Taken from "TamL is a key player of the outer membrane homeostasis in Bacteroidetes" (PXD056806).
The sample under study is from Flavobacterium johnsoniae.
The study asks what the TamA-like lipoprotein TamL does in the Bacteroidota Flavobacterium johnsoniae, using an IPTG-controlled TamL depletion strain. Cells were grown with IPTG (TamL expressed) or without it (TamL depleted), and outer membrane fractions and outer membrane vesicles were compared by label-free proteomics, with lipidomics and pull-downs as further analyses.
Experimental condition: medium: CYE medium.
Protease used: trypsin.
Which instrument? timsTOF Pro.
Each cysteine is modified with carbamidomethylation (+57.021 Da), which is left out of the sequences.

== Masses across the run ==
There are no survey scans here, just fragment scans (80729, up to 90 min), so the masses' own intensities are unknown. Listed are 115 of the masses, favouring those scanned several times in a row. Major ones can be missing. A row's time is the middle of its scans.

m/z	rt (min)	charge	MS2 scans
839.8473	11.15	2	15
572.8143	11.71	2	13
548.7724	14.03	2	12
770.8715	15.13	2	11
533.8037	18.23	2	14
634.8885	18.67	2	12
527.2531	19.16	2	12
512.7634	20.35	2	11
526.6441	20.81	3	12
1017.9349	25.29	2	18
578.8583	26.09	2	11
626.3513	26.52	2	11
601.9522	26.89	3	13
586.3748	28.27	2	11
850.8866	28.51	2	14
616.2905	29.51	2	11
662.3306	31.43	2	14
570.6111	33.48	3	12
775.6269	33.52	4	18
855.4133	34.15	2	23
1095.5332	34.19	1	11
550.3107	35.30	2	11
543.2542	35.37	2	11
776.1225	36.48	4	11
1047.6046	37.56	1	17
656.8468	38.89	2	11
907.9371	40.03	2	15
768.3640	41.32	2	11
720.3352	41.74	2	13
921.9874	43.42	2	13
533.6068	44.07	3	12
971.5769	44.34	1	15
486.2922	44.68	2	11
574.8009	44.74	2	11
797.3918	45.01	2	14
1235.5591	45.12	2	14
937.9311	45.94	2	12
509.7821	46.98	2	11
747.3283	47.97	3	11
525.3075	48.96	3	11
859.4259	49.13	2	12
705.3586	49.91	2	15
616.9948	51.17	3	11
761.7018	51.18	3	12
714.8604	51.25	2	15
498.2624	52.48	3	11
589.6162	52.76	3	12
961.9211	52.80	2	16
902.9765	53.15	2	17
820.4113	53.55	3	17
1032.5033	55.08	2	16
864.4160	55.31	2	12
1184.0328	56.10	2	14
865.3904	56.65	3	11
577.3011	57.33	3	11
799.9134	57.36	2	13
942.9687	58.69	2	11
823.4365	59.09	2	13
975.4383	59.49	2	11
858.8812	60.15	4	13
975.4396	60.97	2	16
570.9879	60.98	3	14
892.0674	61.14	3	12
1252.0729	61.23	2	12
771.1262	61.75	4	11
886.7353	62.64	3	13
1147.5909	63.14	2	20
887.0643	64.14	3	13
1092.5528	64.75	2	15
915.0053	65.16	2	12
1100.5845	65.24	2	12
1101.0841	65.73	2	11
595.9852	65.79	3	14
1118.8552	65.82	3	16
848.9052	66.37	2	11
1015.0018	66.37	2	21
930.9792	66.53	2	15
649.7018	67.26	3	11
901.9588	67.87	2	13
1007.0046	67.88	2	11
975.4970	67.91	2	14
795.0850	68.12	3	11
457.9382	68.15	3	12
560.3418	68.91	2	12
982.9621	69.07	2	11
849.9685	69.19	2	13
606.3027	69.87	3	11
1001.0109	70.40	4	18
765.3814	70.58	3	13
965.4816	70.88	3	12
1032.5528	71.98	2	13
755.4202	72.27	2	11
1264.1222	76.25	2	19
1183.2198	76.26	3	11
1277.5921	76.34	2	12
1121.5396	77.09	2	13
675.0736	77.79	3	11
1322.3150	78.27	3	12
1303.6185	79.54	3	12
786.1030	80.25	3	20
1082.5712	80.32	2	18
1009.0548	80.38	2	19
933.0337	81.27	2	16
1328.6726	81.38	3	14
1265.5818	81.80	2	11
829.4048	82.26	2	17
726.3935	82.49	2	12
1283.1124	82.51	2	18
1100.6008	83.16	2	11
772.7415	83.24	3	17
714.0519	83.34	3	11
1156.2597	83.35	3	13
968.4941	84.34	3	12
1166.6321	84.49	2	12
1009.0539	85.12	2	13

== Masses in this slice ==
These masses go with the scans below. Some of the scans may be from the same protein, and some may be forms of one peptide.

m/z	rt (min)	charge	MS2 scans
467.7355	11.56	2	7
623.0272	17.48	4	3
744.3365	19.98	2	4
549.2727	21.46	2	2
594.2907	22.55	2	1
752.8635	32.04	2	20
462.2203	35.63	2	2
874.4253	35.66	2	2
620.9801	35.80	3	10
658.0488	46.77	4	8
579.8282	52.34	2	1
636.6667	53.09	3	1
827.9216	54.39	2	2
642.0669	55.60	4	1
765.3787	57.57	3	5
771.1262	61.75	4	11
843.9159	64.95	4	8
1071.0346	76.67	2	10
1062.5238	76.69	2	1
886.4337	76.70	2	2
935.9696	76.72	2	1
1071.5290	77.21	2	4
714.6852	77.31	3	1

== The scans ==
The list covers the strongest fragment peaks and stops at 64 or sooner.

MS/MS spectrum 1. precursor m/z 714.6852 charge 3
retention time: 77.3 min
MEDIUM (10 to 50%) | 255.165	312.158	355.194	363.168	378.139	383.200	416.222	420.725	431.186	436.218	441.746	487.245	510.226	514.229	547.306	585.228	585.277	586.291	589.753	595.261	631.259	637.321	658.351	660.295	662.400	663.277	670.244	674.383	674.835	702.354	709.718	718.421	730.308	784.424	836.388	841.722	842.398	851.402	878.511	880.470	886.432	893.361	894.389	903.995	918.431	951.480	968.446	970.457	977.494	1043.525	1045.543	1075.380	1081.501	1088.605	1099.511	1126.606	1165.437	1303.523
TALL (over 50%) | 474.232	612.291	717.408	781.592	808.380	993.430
Likeliest peptide: GN(+0.98)VVTNPGDLMYYGIDATIK (tentative) / GNVVTN(+0.98)PGDLMYYGIDATIK (speculative)
Localization is not certain.
Protein: OmpA/MotB domain protein (Fjoh_0697, A5FM39), if the peptide is right
Matched peaks under the best match: 547.31 [y_5] | 586.29 [b_6] | 717.41 [y_7] | 880.47 [y_8] | 886.43 [y_16^2] | 1043.53 [y_9] | 1081.50 [b_11-18] | 1099.51 [b_11]

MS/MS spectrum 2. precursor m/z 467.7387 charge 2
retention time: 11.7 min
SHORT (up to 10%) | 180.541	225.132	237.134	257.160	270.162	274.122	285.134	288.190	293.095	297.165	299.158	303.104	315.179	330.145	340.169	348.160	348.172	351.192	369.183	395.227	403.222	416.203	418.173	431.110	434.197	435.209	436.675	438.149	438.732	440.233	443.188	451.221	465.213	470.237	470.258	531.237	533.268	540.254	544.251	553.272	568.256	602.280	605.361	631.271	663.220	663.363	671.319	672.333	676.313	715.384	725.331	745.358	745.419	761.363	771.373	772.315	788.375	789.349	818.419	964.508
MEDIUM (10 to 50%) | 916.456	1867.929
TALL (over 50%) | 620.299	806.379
Likeliest peptide: KWSVSGDR (firm)
Protein: OmpA/MotB domain protein (Fjoh_0697, A5FM39)
Matched peaks: 297.17 [b_2-18] | 315.18 [b_2] | 330.15 [y_3-17] | 434.20 [y_4] | 533.27 [y_5] | 602.28 [y_6-18] | 620.30 [y_6] | 788.38 [y_7-18] | 789.35 [y_7-17] | 806.38 [y_7]

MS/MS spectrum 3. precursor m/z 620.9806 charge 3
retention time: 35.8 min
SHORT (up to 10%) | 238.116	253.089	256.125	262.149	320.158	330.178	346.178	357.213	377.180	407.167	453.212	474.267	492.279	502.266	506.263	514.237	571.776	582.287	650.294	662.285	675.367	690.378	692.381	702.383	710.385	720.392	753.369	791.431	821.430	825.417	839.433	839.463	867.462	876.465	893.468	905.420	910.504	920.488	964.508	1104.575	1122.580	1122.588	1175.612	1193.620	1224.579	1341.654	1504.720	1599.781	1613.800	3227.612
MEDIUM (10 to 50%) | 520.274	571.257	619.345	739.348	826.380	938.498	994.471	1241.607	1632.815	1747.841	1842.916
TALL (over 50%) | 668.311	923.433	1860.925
Likeliest peptide: IDKYVTFAPSAPGHDSR (firm)
Protein: OmpA/MotB domain protein (Fjoh_0697, A5FM39)
Matched peaks: 262.15 [y_2] | 320.16 [int. TFA] | 357.21 [b_3] | 377.18 [y_3] | 407.17 [int. PGHD] | 453.21 [y_9-18^2] | 492.28 [a_4] | 502.27 [b_4-18] | 506.26 [int. DKYV] | 514.24 [y_4] | 520.27 [b_4] | 571.26 [y_5] | 619.35 [b_5] | 650.29 [y_6-18] | 668.31 [y_6] | 702.38 [b_6-18] | 720.39 [b_6] | 739.35 [y_7] | 826.38 [y_8] | 839.46 [a_7] | 867.46 [b_7] | 905.42 [y_9-18] | 910.50 [a_8] | 920.49 [b_8-18] | 923.43 [y_9] | 938.50 [b_8] | 994.47 [y_10] | 1104.58 [b_10-18] | 1122.58 [b_10] | 1175.61 [b_11-18] | 1193.62 [b_11] | 1224.58 [y_12-18] | 1341.65 [y_13] | 1504.72 [y_14] | 1599.78 [b_15] | 1632.82 [y_15] | 1747.84 [y_16] | 1860.93 [precursor]

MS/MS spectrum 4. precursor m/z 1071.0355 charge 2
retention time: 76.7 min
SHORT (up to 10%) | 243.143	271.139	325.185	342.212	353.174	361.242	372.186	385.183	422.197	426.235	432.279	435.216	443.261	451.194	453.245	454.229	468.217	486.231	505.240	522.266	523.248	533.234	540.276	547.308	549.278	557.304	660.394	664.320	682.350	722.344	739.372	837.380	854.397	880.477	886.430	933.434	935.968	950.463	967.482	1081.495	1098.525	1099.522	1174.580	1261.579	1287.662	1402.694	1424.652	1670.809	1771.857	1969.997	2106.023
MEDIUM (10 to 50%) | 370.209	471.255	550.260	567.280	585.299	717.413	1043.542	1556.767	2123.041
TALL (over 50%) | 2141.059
Likeliest peptide: GNVVTNPGDLMYYGIDATIK (firm)
Protein: OmpA/MotB domain protein (Fjoh_0697, A5FM39)
Matched peaks: 243.14 [a_3] | 271.14 [b_3] | 342.21 [a_4] | 361.24 [y_3] | 370.21 [b_4] | 432.28 [y_4] | 443.26 [a_5] | 453.25 [b_5-18] | 454.23 [b_5-17] | 471.26 [b_5] | 547.31 [y_5] | 557.30 [a_6] | 585.30 [b_6] | 660.39 [y_6] | 682.35 [b_7] | 717.41 [y_7] | 722.34 [b_8-17] | 739.37 [b_8] | 837.38 [b_9-17] | 854.40 [b_9] | 880.48 [y_8] | 886.43 [y_16^2] | 935.97 [y_17^2] | 950.46 [b_10-17] | 967.48 [b_10] | 1043.54 [y_9] | 1081.50 [b_11-17] | 1098.53 [b_11] | 1174.58 [y_10] | 1261.58 [b_12] | 1287.66 [y_11] | 1402.69 [y_12] | 1424.65 [b_13] | 1556.77 [y_14] | 1670.81 [y_15] | 1771.86 [y_16] | 1970.00 [y_18] | 2141.06 [precursor]

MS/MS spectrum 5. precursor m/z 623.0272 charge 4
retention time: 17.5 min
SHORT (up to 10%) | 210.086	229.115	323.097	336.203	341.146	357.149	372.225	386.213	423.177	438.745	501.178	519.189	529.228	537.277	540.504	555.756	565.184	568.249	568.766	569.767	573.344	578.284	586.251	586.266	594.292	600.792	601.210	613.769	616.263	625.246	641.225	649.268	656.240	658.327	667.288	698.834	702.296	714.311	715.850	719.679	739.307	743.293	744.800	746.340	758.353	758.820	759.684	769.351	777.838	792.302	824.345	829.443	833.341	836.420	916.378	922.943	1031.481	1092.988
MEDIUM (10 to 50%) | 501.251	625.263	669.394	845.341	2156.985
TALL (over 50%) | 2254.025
Likeliest peptide: GCPDTDGDGIADKDDKCPTVAGPK (good)
Protein: OmpA/MotB domain protein (Fjoh_0697, A5FM39)
Matched peaks: 372.23 [y_4] | 501.25 [y_14^3] | 519.19 [int. DDKC] | 568.77 [y_22^4] | 594.29 [y_11^2] | 601.21 [int. PDTDGD] | 658.33 [y_12^2] | 669.39 [y_7] | 715.85 [y_13^2] | 836.42 [y_16^2] | 2156.99 [y_21-18] | 2254.03 [y_22-18]

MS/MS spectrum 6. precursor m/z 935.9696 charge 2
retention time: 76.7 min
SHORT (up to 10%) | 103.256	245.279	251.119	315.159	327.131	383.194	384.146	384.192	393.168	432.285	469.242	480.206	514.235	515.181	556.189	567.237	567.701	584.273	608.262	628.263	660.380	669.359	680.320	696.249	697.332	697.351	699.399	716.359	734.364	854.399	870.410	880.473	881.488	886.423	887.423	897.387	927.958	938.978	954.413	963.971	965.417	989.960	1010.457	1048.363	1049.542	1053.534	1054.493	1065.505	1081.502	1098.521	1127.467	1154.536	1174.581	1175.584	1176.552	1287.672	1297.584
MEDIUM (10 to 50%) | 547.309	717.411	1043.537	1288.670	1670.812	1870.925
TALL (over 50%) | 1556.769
Relative to scan 4, this peptide measures about 270.13 Da lighter. The peaks in common include scan 4's y_7, y_8, y_9, y_10, y_11, y_14, y_15 and y_16^2. Shifted by that mass: scan 4's b_8 to 469.24 (b_5 here), b_9 to 584.27 (b_6 here), b_10 to 697.35 (b_7 here), b_13 to 1154.54 (b_10 here).
Likeliest peptide: VTNPGDLMYYGIDATIK (firm)
Protein: OmpA/MotB domain protein (Fjoh_0697, A5FM39)
Matched peaks: 383.19 [int. PGDL] | 432.29 [y_4] | 469.24 [b_5] | 514.24 [int. PGDLM] | 547.31 [y_5] | 567.24 [b_6-17] | 584.27 [b_6] | 660.38 [y_6] | 669.36 [a_7] | 680.32 [b_7-17] | 697.35 [b_7] | 699.40 [y_7-18] | 717.41 [y_7] | 880.47 [y_8] | 886.42 [y_16^2] | 1043.54 [y_9] | 1154.54 [b_10] | 1174.58 [y_10] | 1287.67 [y_11] | 1556.77 [y_14] | 1670.81 [y_15] | 1870.93 [precursor]

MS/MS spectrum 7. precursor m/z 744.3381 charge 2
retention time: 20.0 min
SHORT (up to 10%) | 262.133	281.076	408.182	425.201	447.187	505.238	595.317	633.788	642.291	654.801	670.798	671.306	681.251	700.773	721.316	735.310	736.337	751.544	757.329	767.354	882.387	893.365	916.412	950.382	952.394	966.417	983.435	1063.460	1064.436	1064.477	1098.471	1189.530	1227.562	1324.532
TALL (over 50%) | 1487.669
Likeliest peptide: FGGKDTDGDGIYDK (firm)
Protein: OmpA/MotB domain protein (Fjoh_0697, A5FM39)
Matched peaks: 408.18 [y_3-17] | 425.20 [y_3] | 447.19 [b_9^2] | 505.24 [b_5] | 595.32 [y_5] | 633.79 [y_12-17^2] | 642.29 [y_12^2] | 670.80 [y_13^2] | 721.32 [b_7] | 767.35 [y_7] | 882.39 [y_8] | 893.37 [b_9] | 950.38 [b_10] | 966.42 [y_9-17] | 983.44 [y_9] | 1063.46 [b_11] | 1098.47 [y_10] | 1324.53 [b_13-17] | 1487.67 [precursor]

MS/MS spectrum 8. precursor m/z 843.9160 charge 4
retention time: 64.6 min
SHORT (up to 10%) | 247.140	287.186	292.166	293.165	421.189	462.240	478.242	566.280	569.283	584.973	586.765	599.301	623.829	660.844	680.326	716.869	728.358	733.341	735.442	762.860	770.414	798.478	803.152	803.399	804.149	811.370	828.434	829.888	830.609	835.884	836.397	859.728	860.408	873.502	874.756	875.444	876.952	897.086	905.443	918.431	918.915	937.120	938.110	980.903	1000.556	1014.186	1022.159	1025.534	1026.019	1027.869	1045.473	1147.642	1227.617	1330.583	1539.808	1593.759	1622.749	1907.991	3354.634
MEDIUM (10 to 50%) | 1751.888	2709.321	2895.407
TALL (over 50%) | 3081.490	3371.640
Likeliest peptide: YKWSVSGDREDAAGVPDAPSHFQHTAGLVFK (good)
Protein: OmpA/MotB domain protein (Fjoh_0697, A5FM39)
Matched peaks: 292.17 [b_2] | 478.24 [b_3] | 733.34 [b_13^2] | 735.44 [y_7] | 770.41 [y_14^2] | 803.15 [y_30^4] | 803.40 [y_30^4 M+1] | 811.37 [b_15^2] | 874.76 [y_25^3] | 1000.56 [y_9] | 1025.53 [y_20^2] | 1147.64 [y_10] | 1539.81 [y_14] | 1751.89 [y_16] | 1907.99 [y_18] | 2709.32 [y_26] | 2895.41 [y_28] | 3081.49 [y_29]

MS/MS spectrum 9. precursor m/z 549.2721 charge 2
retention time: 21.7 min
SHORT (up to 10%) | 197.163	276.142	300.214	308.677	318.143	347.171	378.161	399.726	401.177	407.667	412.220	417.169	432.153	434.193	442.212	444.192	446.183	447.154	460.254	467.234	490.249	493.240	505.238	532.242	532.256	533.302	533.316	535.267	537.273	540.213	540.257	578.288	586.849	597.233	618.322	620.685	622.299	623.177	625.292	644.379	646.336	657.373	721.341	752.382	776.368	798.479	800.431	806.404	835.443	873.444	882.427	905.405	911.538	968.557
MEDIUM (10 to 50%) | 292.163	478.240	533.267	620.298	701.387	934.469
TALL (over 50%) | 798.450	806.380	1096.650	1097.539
Against scan 2, this peptide measures about 163.07 Da heavier. The peaks in common include that scan's y_4, y_5, y_6 and y_7. Shifted by that mass: scan 2's b_2 to 478.24 (b_3 here).
Likeliest peptide: YKWSVSGDR (firm)
Protein: OmpA/MotB domain protein (Fjoh_0697, A5FM39)
Matched peaks: 292.16 [b_2] | 347.17 [y_3] | 417.17 [y_4-17] | 434.19 [y_4] | 478.24 [b_3] | 533.27 [y_5] | 540.26 [precursor-18^2] | 620.30 [y_6] | 646.34 [b_5-18] | 806.38 [y_7] | 905.41 [b_8-18] | 934.47 [y_8] | 1097.54 [precursor]

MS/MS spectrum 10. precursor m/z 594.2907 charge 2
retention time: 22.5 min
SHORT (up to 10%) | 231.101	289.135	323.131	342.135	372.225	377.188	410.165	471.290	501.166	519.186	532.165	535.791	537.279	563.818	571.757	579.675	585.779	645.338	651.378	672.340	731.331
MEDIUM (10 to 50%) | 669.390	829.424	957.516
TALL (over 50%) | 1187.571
Likeliest peptide: DDKCPTVAGPK (firm)
Protein: OmpA/MotB domain protein (Fjoh_0697, A5FM39)
Matched peaks: 342.14 [b_3-17] | 372.23 [y_4] | 471.29 [y_5] | 519.19 [b_4] | 585.78 [precursor-17^2] | 651.38 [y_7-18] | 669.39 [y_7] | 829.42 [y_8] | 957.52 [y_9] | 1187.57 [precursor]

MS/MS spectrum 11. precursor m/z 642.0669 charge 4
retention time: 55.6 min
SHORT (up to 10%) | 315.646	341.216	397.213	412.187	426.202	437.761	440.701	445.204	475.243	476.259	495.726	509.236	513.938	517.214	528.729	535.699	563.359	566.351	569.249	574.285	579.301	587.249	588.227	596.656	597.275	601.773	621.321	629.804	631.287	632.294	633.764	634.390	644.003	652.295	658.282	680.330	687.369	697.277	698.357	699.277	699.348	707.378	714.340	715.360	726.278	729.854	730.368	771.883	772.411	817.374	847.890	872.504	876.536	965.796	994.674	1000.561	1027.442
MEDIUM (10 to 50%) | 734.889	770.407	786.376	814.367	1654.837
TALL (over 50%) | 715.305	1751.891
Against scan 8, this peptide measures about 807.40 Da lighter. Recurring here: that scan's y_9, y_14^2 and y_16.
Likeliest peptide: DREDAAGVPDAPSHFQHTAGLVFK (good)
Protein: OmpA/MotB domain protein (Fjoh_0697, A5FM39)
Matched peaks: 513.94 [y_14^3] | 563.36 [y_5] | 574.29 [y_22^4] | 587.25 [b_5] | 597.28 [int. PSHFQ] | 632.29 [b_13-18^2] | 634.39 [y_6] | 658.28 [b_6] | 697.28 [b_7-18] | 715.31 [b_7] | 734.89 [y_13^2] | 770.41 [y_14^2] | 786.38 [a_8] | 814.37 [b_8] | 872.50 [y_8] | 1000.56 [y_9] | 1654.84 [y_15] | 1751.89 [y_16]

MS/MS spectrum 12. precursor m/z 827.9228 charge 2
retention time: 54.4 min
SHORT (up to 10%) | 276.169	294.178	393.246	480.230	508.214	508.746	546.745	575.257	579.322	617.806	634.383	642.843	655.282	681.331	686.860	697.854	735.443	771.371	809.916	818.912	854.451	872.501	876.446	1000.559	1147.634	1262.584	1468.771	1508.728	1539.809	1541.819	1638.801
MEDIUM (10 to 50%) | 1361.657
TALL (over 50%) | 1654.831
Compared with scan 11, the neutral mass is about 910.41 Da lighter. The peaks in common include that scan's y_6, y_8 and y_9.
Likeliest peptide: DAPSHFQHTAGLVFK (firm)
Protein: OmpA/MotB domain protein (Fjoh_0697, A5FM39)
Matched peaks: 276.17 [y_2-18] | 294.18 [y_2] | 393.25 [y_3] | 508.21 [b_5] | 546.75 [b_10^2] | 575.26 [b_11^2] | 634.38 [y_6] | 642.84 [y_11^2] | 655.28 [b_6] | 681.33 [b_13^2] | 735.44 [y_7] | 818.91 [precursor-18^2] | 872.50 [y_8] | 1000.56 [y_9] | 1147.63 [y_10] | 1262.58 [b_12] | 1361.66 [b_13] | 1468.77 [y_13] | 1508.73 [b_14] | 1539.81 [y_14] | 1654.83 [precursor]

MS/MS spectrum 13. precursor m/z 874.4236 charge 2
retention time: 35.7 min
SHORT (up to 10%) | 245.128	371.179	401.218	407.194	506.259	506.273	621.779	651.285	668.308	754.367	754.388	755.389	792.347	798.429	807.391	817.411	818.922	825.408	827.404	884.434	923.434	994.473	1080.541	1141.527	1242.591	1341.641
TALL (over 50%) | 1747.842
Compared with scan 3, the neutral mass is about 113.09 Da lighter. Shared peaks include that scan's y_6, y_9, y_10 and y_13. Shifted by that mass: scan 3's b_4 to 407.19 (b_3 here), b_5 to 506.26 (b_4 here), b_7 to 754.37 (b_6 here), b_8 to 825.41 (b_7 here), b_11 to 1080.54 (b_10 here).
Likeliest peptide: DKYVTFAPSAPGHDSR (good)
Protein: OmpA/MotB domain protein (Fjoh_0697, A5FM39)
Matched peaks: 245.13 [y_2-17] | 407.19 [b_3] | 506.26 [b_4] | 651.29 [y_6-17] | 668.31 [y_6] | 754.37 [b_6] | 807.39 [b_7-18] | 825.41 [b_7] | 923.43 [y_9] | 994.47 [y_10] | 1080.54 [b_10] | 1141.53 [y_11] | 1242.59 [y_12] | 1341.64 [y_13] | 1747.84 [precursor]

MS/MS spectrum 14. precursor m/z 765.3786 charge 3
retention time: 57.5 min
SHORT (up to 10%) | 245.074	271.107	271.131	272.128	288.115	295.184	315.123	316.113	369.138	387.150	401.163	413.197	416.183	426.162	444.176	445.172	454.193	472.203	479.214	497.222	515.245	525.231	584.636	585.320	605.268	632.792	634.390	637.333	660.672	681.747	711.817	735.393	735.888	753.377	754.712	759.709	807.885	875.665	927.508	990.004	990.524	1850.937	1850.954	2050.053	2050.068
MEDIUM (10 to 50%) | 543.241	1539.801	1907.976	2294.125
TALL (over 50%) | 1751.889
Relative to scan 11, the neutral mass is about 271.12 Da lighter. Recurring here: that scan's y_6 and y_16. Shifted by that mass: that scan's b_6 to 387.15 (b_4 here), b_7 to 444.18 (b_5 here), b_8 to 543.24 (b_6 here).
Likeliest peptide: EDAAGVPDAPSHFQHTAGLVFK (good)
Protein: OmpA/MotB domain protein (Fjoh_0697, A5FM39)
Matched peaks: 245.07 [b_2] | 288.12 [a_3] | 316.11 [b_3] | 369.14 [b_4-18] | 387.15 [b_4] | 426.16 [b_5-18] | 444.18 [b_5] | 515.25 [a_6] | 525.23 [b_6-18] | 543.24 [b_6] | 605.27 [int. PDAPSH] | 634.39 [y_6] | 711.82 [b_14^2] | 759.71 [precursor-17^3] | 990.00 [y_19^2] | 1539.80 [y_14] | 1751.89 [y_16] | 1850.95 [y_17] | 1907.98 [y_18] | 2050.05 [y_20] | 2294.13 [precursor]

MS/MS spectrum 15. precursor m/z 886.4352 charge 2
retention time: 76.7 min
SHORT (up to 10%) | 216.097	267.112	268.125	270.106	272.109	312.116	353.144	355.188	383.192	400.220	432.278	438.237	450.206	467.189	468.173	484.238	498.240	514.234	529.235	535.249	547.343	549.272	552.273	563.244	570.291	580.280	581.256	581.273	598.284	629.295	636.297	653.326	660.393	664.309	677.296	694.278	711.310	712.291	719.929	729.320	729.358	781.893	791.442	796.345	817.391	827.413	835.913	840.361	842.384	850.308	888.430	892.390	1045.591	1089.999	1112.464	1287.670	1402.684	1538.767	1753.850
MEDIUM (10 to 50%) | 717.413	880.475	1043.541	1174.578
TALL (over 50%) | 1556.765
Relative to scan 6, the neutral mass is about 99.07 Da lighter. Recurring here: scan 6's y_4, y_6, y_7, y_8, y_9, y_10, y_11 and y_14. Shifted by that mass: scan 6's b_7 to 598.28 (b_6 here).
Likeliest peptide: TNPGDLMYYGIDATIK (firm)
Protein: OmpA/MotB domain protein (Fjoh_0697, A5FM39)
Matched peaks: 216.10 [b_2] | 270.11 [int. PGD] | 353.14 [b_4-17] | 383.19 [int. PGDL] | 432.28 [y_4] | 467.19 [b_5-18] | 468.17 [b_5-17] | 514.23 [int. PGDLM] | 570.29 [a_6] | 580.28 [b_6-18] | 581.26 [b_6-17] | 598.28 [b_6] | 660.39 [y_6] | 677.30 [int. PGDLMY] | 711.31 [b_7-18] | 712.29 [b_7-17] | 717.41 [y_7] | 729.32 [b_7] | 835.91 [y_15^2] | 880.48 [y_8] | 892.39 [b_8] | 1043.54 [y_9] | 1112.46 [b_10] | 1174.58 [y_10] | 1287.67 [y_11] | 1402.68 [y_12] | 1538.77 [y_14-18] | 1556.77 [y_14]

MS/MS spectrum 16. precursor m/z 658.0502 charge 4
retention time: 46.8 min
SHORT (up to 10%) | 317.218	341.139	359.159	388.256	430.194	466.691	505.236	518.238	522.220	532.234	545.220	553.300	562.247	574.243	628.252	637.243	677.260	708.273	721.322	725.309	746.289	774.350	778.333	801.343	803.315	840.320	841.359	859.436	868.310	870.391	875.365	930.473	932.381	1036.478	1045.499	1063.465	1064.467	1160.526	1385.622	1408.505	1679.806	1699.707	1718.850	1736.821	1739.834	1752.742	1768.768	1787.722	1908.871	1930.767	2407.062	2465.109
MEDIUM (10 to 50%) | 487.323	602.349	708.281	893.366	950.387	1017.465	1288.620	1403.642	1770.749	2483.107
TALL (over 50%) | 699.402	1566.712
Against scan 7, this peptide measures about 1141.51 Da heavier. Recurring here: that scan's b_5, b_7, b_9, b_10 and b_11. Moved by the same mass: scan 7's y_3 to 1566.71 (y_14 here), y_5 to 1736.82 (y_16 here), y_7 to 1908.87 (y_18 here).
Likeliest peptide: FGGKDTDGDGIYDKDDACPDVAGLK (firm)
Protein: OmpA/MotB domain protein (Fjoh_0697, A5FM39)
Matched peaks: 317.22 [y_3] | 359.16 [int. DKD] | 388.26 [y_4] | 430.19 [int. KDDA] | 466.69 [b_10-18^2] | 487.32 [y_5] | 505.24 [b_5] | 522.22 [int. YDKD] | 532.23 [b_11^2] | 553.30 [int. PDVAGL] | 602.35 [y_6] | 699.40 [y_7] | 721.32 [b_7] | 778.33 [b_8] | 841.36 [b_16-18^2] | 859.44 [y_8] | 875.37 [b_9-18] | 893.37 [b_9] | 930.47 [y_9] | 932.38 [b_10-18] | 950.39 [b_10] | 1045.50 [y_10] | 1063.47 [b_11] | 1064.47 [b_11 M+1] | 1160.53 [y_11] | 1288.62 [y_12] | 1385.62 [y_13-18] | 1403.64 [y_13] | 1566.71 [y_14] | 1679.81 [y_15] | 1699.71 [b_16] | 1736.82 [y_16] | 1752.74 [b_17-18] | 1770.75 [b_17] | 1908.87 [y_18] | 1930.77 [b_18] | 2407.06 [y_23-18] | 2465.11 [y_24-17]

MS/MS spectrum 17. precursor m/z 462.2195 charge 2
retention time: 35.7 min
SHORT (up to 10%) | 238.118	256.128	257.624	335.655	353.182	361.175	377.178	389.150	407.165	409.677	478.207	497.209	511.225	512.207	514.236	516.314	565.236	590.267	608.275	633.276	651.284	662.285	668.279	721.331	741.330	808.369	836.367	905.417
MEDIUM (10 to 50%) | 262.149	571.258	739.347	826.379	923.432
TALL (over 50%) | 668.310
Against scan 3, the neutral mass is about 937.50 Da lighter. Recurring here: scan 3's y_2, y_3, y_4, y_5, y_6, y_7 and y_8. Shifted by that mass: scan 3's b_11 to 256.13 (b_3 here), b_15 to 662.29 (b_7 here).
Likeliest peptide: PSAPGHDSR (firm)
Protein: OmpA/MotB domain protein (Fjoh_0697, A5FM39)
Matched peaks: 238.12 [b_3-18] | 256.13 [b_3] | 257.62 [y_4^2] | 262.15 [y_2] | 353.18 [b_4] | 361.18 [y_7-18^2] | 377.18 [y_3] | 407.17 [int. PGHD] | 497.21 [y_4-17] | 514.24 [y_4] | 571.26 [y_5] | 651.28 [y_6-17] | 662.29 [b_7] | 668.31 [y_6] | 721.33 [y_7-18] | 739.35 [y_7] | 808.37 [y_8-18] | 826.38 [y_8] | 923.43 [precursor]

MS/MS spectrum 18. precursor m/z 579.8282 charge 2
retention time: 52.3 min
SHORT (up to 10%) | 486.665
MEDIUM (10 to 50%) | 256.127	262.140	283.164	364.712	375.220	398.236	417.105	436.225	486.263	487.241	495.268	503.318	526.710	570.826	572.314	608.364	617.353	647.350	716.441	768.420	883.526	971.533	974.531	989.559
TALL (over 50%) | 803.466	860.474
Likeliest peptide: GLQGSVNKIDK (firm)
Protein: OmpA/MotB domain protein (Fjoh_0697, A5FM39)
Matched peaks: 262.14 [y_2] | 375.22 [y_3] | 486.26 [y_9-17^2] | 503.32 [y_4] | 570.83 [precursor-18^2] | 617.35 [y_5] | 716.44 [y_6] | 803.47 [y_7] | 860.47 [y_8] | 971.53 [y_9-17]

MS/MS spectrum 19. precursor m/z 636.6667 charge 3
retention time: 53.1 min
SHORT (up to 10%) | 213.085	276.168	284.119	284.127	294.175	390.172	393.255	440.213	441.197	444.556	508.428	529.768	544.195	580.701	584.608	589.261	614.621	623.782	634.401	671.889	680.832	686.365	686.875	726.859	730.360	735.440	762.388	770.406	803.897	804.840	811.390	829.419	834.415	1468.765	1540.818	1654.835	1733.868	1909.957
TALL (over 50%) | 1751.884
Compared with scan 12, this peptide measures about 253.15 Da heavier. Shared peaks include scan 12's y_3, y_7 and y_13.
Likeliest peptide: GVPDAPSHFQHTAGLVFK (firm)
Protein: OmpA/MotB domain protein (Fjoh_0697, A5FM39)
Matched peaks: 213.09 [int. PD] | 276.17 [y_2-18] | 284.13 [int. PDA] | 393.26 [y_3] | 440.21 [b_5] | 634.40 [y_6] | 686.37 [y_12^2] | 735.44 [y_7] | 770.41 [y_14^2] | 1468.77 [y_13] | 1654.84 [y_15] | 1733.87 [y_16-18] | 1751.88 [y_16]

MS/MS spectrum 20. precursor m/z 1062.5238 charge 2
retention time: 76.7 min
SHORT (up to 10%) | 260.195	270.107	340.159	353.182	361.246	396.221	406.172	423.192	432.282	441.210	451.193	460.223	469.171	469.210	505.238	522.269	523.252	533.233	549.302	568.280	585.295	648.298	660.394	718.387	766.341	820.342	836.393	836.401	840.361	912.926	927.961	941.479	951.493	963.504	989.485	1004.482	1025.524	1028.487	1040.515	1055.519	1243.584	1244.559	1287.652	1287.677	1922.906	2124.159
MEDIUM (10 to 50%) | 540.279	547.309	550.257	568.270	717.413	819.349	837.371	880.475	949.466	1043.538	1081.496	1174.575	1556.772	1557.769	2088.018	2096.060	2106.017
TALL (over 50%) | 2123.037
Compared with scan 4, the neutral mass is about 17.02 Da lighter. The peaks in common include that scan's y_5, y_6, y_7, y_8, y_9, y_10, y_11 and y_14. Shifted by that mass: that scan's b_4 to 353.18, b_6 to 568.27, b_9 to 837.37, b_11 to 1081.50, b_12 to 1244.56.
Likeliest peptide: GN(-17.03)VVTNPGDLMYYGIDATIK (fair)
Protein: OmpA/MotB domain protein (Fjoh_0697, A5FM39), if the peptide is right
Matched peaks: 260.20 [y_2] | 270.11 [int. PGD] | 353.18 [b_4] | 361.25 [y_3] | 432.28 [y_4] | 540.28 [a_6] | 547.31 [y_5] | 550.26 [b_6-18] | 568.27 [b_6] | 648.30 [b_7-17] | 660.39 [y_6] | 717.41 [y_7] | 820.34 [b_9-17] | 837.37 [b_9] | 880.48 [y_8] | 1025.52 [y_9-18] | 1043.54 [y_9] | 1081.50 [b_11] | 1174.58 [y_10] | 1244.56 [b_12] | 1287.68 [y_11] | 1556.77 [y_14] | 1557.77 [y_14 M+1]

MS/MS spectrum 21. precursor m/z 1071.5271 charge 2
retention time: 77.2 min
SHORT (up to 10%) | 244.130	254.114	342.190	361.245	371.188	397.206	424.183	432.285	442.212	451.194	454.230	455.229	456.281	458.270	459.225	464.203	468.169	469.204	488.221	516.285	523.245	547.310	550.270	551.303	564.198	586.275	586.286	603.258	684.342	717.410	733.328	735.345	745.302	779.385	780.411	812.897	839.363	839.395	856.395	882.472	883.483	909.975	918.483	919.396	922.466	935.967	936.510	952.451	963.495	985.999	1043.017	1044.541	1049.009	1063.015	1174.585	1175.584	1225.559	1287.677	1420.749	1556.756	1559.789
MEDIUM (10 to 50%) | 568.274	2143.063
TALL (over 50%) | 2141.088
Against scan 4, this peptide measures about 0.98 Da heavier. The peaks in common include scan 4's y_3, y_4, y_5, y_7, y_10, y_11, y_14 and y_17^2. Shifted by that mass: scan 4's b_4 to 371.19, b_6 to 586.29.
Likeliest peptide: GN(+0.98)VVTNPGDLMYYGIDATIK (good)
Protein: OmpA/MotB domain protein (Fjoh_0697, A5FM39)
Matched peaks: 244.13 [a_3] | 254.11 [b_3-18] | 361.25 [y_3] | 371.19 [b_4] | 432.29 [y_4] | 454.23 [b_5-18] | 547.31 [y_5] | 568.27 [b_6-18] | 586.29 [b_6] | 717.41 [y_7] | 935.97 [y_17^2] | 1043.02 [y_19^2] | 1063.02 [precursor-17^2] | 1174.59 [y_10] | 1287.68 [y_11] | 1556.76 [y_14]

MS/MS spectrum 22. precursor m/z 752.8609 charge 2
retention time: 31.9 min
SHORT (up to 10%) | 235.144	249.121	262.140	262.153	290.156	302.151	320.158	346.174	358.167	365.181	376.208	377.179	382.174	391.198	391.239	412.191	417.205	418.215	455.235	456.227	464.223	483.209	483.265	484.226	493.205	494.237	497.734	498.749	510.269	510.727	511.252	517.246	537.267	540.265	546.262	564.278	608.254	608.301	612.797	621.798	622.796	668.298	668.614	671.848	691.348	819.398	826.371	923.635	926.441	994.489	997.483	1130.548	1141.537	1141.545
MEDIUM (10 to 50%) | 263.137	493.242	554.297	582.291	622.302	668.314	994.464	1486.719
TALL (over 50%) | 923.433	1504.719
Compared with scan 13, the neutral mass is about 243.13 Da lighter. Recurring here: that scan's y_6, y_9, y_10 and y_11. Shifted by that mass: that scan's b_4 to 263.14 (b_2 here), b_6 to 511.25 (b_4 here), b_7 to 582.29 (b_5 here).
Likeliest peptide: YVTFAPSAPGHDSR (firm)
Protein: OmpA/MotB domain protein (Fjoh_0697, A5FM39)
Matched peaks: 235.14 [a_2] | 249.12 [int. TF] | 262.15 [y_2] | 263.14 [b_2] | 302.15 [int. TFA-18] | 320.16 [int. TFA] | 346.17 [b_3-18] | 377.18 [y_3] | 493.24 [b_4-18] | 497.73 [y_10^2] | 511.25 [b_4] | 554.30 [a_5] | 564.28 [b_5-18] | 582.29 [b_5] | 612.80 [y_12-18^2] | 621.80 [y_12^2] | 622.30 [b_12^2] | 668.31 [y_6] | 819.40 [b_8-18] | 826.37 [y_8] | 923.43 [y_9] | 994.46 [y_10] | 1141.54 [y_11] | 1504.72 [precursor]

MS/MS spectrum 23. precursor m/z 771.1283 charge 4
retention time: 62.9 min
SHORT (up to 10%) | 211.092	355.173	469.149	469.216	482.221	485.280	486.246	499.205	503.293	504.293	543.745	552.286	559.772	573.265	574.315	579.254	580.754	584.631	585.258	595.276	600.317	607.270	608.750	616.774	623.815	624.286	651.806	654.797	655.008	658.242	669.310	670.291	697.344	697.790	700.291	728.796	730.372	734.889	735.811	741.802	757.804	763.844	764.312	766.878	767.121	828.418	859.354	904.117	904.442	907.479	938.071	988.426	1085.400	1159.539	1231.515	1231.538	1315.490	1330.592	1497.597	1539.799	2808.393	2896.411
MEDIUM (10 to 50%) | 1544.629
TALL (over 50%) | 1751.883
Compared with scan 11, this peptide measures about 516.25 Da heavier. Shared peaks include that scan's y_13^2 and y_16. Moved by the same mass: scan 11's b_7 to 1231.54 (b_12 here), b_8 to 1330.59 (b_13 here).
Likeliest peptide: WSVSGDREDAAGVPDAPSHFQHTAGLVFK (good)
Protein: OmpA/MotB domain protein (Fjoh_0697, A5FM39)
Matched peaks: 355.17 [b_3-18] | 469.22 [int. PSHF] | 552.29 [y_15^3] | 574.32 [y_10^2] | 579.25 [b_11-17^2] | 584.63 [y_16^3] | 607.27 [b_12-18^2] | 734.89 [y_13^2] | 766.88 [precursor-17^4] | 1231.54 [b_12] | 1330.59 [b_13] | 1539.80 [y_14] | 1751.88 [y_16] | 2808.39 [y_27]

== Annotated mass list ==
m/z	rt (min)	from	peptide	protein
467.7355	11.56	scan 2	KWSVSGDR	OmpA/MotB domain protein (A5FM39)
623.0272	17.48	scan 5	GCPDTDGDGIADKDDKCPTVAGPK	OmpA/MotB domain protein (A5FM39)
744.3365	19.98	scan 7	FGGKDTDGDGIYDK	OmpA/MotB domain protein (A5FM39)
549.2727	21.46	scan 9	YKWSVSGDR	OmpA/MotB domain protein (A5FM39)
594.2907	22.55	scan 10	DDKCPTVAGPK	OmpA/MotB domain protein (A5FM39)
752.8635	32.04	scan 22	YVTFAPSAPGHDSR	OmpA/MotB domain protein (A5FM39)
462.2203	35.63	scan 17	PSAPGHDSR	OmpA/MotB domain protein (A5FM39)
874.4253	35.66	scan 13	DKYVTFAPSAPGHDSR	OmpA/MotB domain protein (A5FM39)
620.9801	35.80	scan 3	IDKYVTFAPSAPGHDSR	OmpA/MotB domain protein (A5FM39)
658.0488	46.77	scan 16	FGGKDTDGDGIYDKDDACPDVAGLK	OmpA/MotB domain protein (A5FM39)
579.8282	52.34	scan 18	GLQGSVNKIDK	OmpA/MotB domain protein (A5FM39)
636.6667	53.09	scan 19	GVPDAPSHFQHTAGLVFK	OmpA/MotB domain protein (A5FM39)
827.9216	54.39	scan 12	DAPSHFQHTAGLVFK	OmpA/MotB domain protein (A5FM39)
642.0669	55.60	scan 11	DREDAAGVPDAPSHFQHTAGLVFK	OmpA/MotB domain protein (A5FM39)
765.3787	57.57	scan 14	EDAAGVPDAPSHFQHTAGLVFK	OmpA/MotB domain protein (A5FM39)
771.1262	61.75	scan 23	WSVSGDREDAAGVPDAPSHFQHTAGLVFK	OmpA/MotB domain protein (A5FM39)
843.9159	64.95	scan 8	YKWSVSGDREDAAGVPDAPSHFQHTAGLVFK	OmpA/MotB domain protein (A5FM39)
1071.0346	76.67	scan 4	GNVVTNPGDLMYYGIDATIK	OmpA/MotB domain protein (A5FM39)
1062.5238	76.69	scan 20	GN(-17.03)VVTNPGDLMYYGIDATIK (uncertain)	OmpA/MotB domain protein (A5FM39), if the peptide is right
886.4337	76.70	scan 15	TNPGDLMYYGIDATIK	OmpA/MotB domain protein (A5FM39)
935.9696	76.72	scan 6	VTNPGDLMYYGIDATIK	OmpA/MotB domain protein (A5FM39)
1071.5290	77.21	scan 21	GN(+0.98)VVTNPGDLMYYGIDATIK	OmpA/MotB domain protein (A5FM39)
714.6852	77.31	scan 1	GN(+0.98)VVTNPGDLMYYGIDATIK (only a guess)	OmpA/MotB domain protein (A5FM39), if the peptide is right

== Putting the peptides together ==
- Scans 2, 3, 4, 5, 6, 7, 8, 9, 10, 11, 12, 13, 14, 15, 16, 17, 18, 19, 21, 22 and 23: 20 peptides of OmpA/MotB domain protein (Fjoh_0697, A5FM39). These scans cover residues 86-130, 185-240 and 298-321 of its 487 residues. Scans 1 and 20 may belong here too.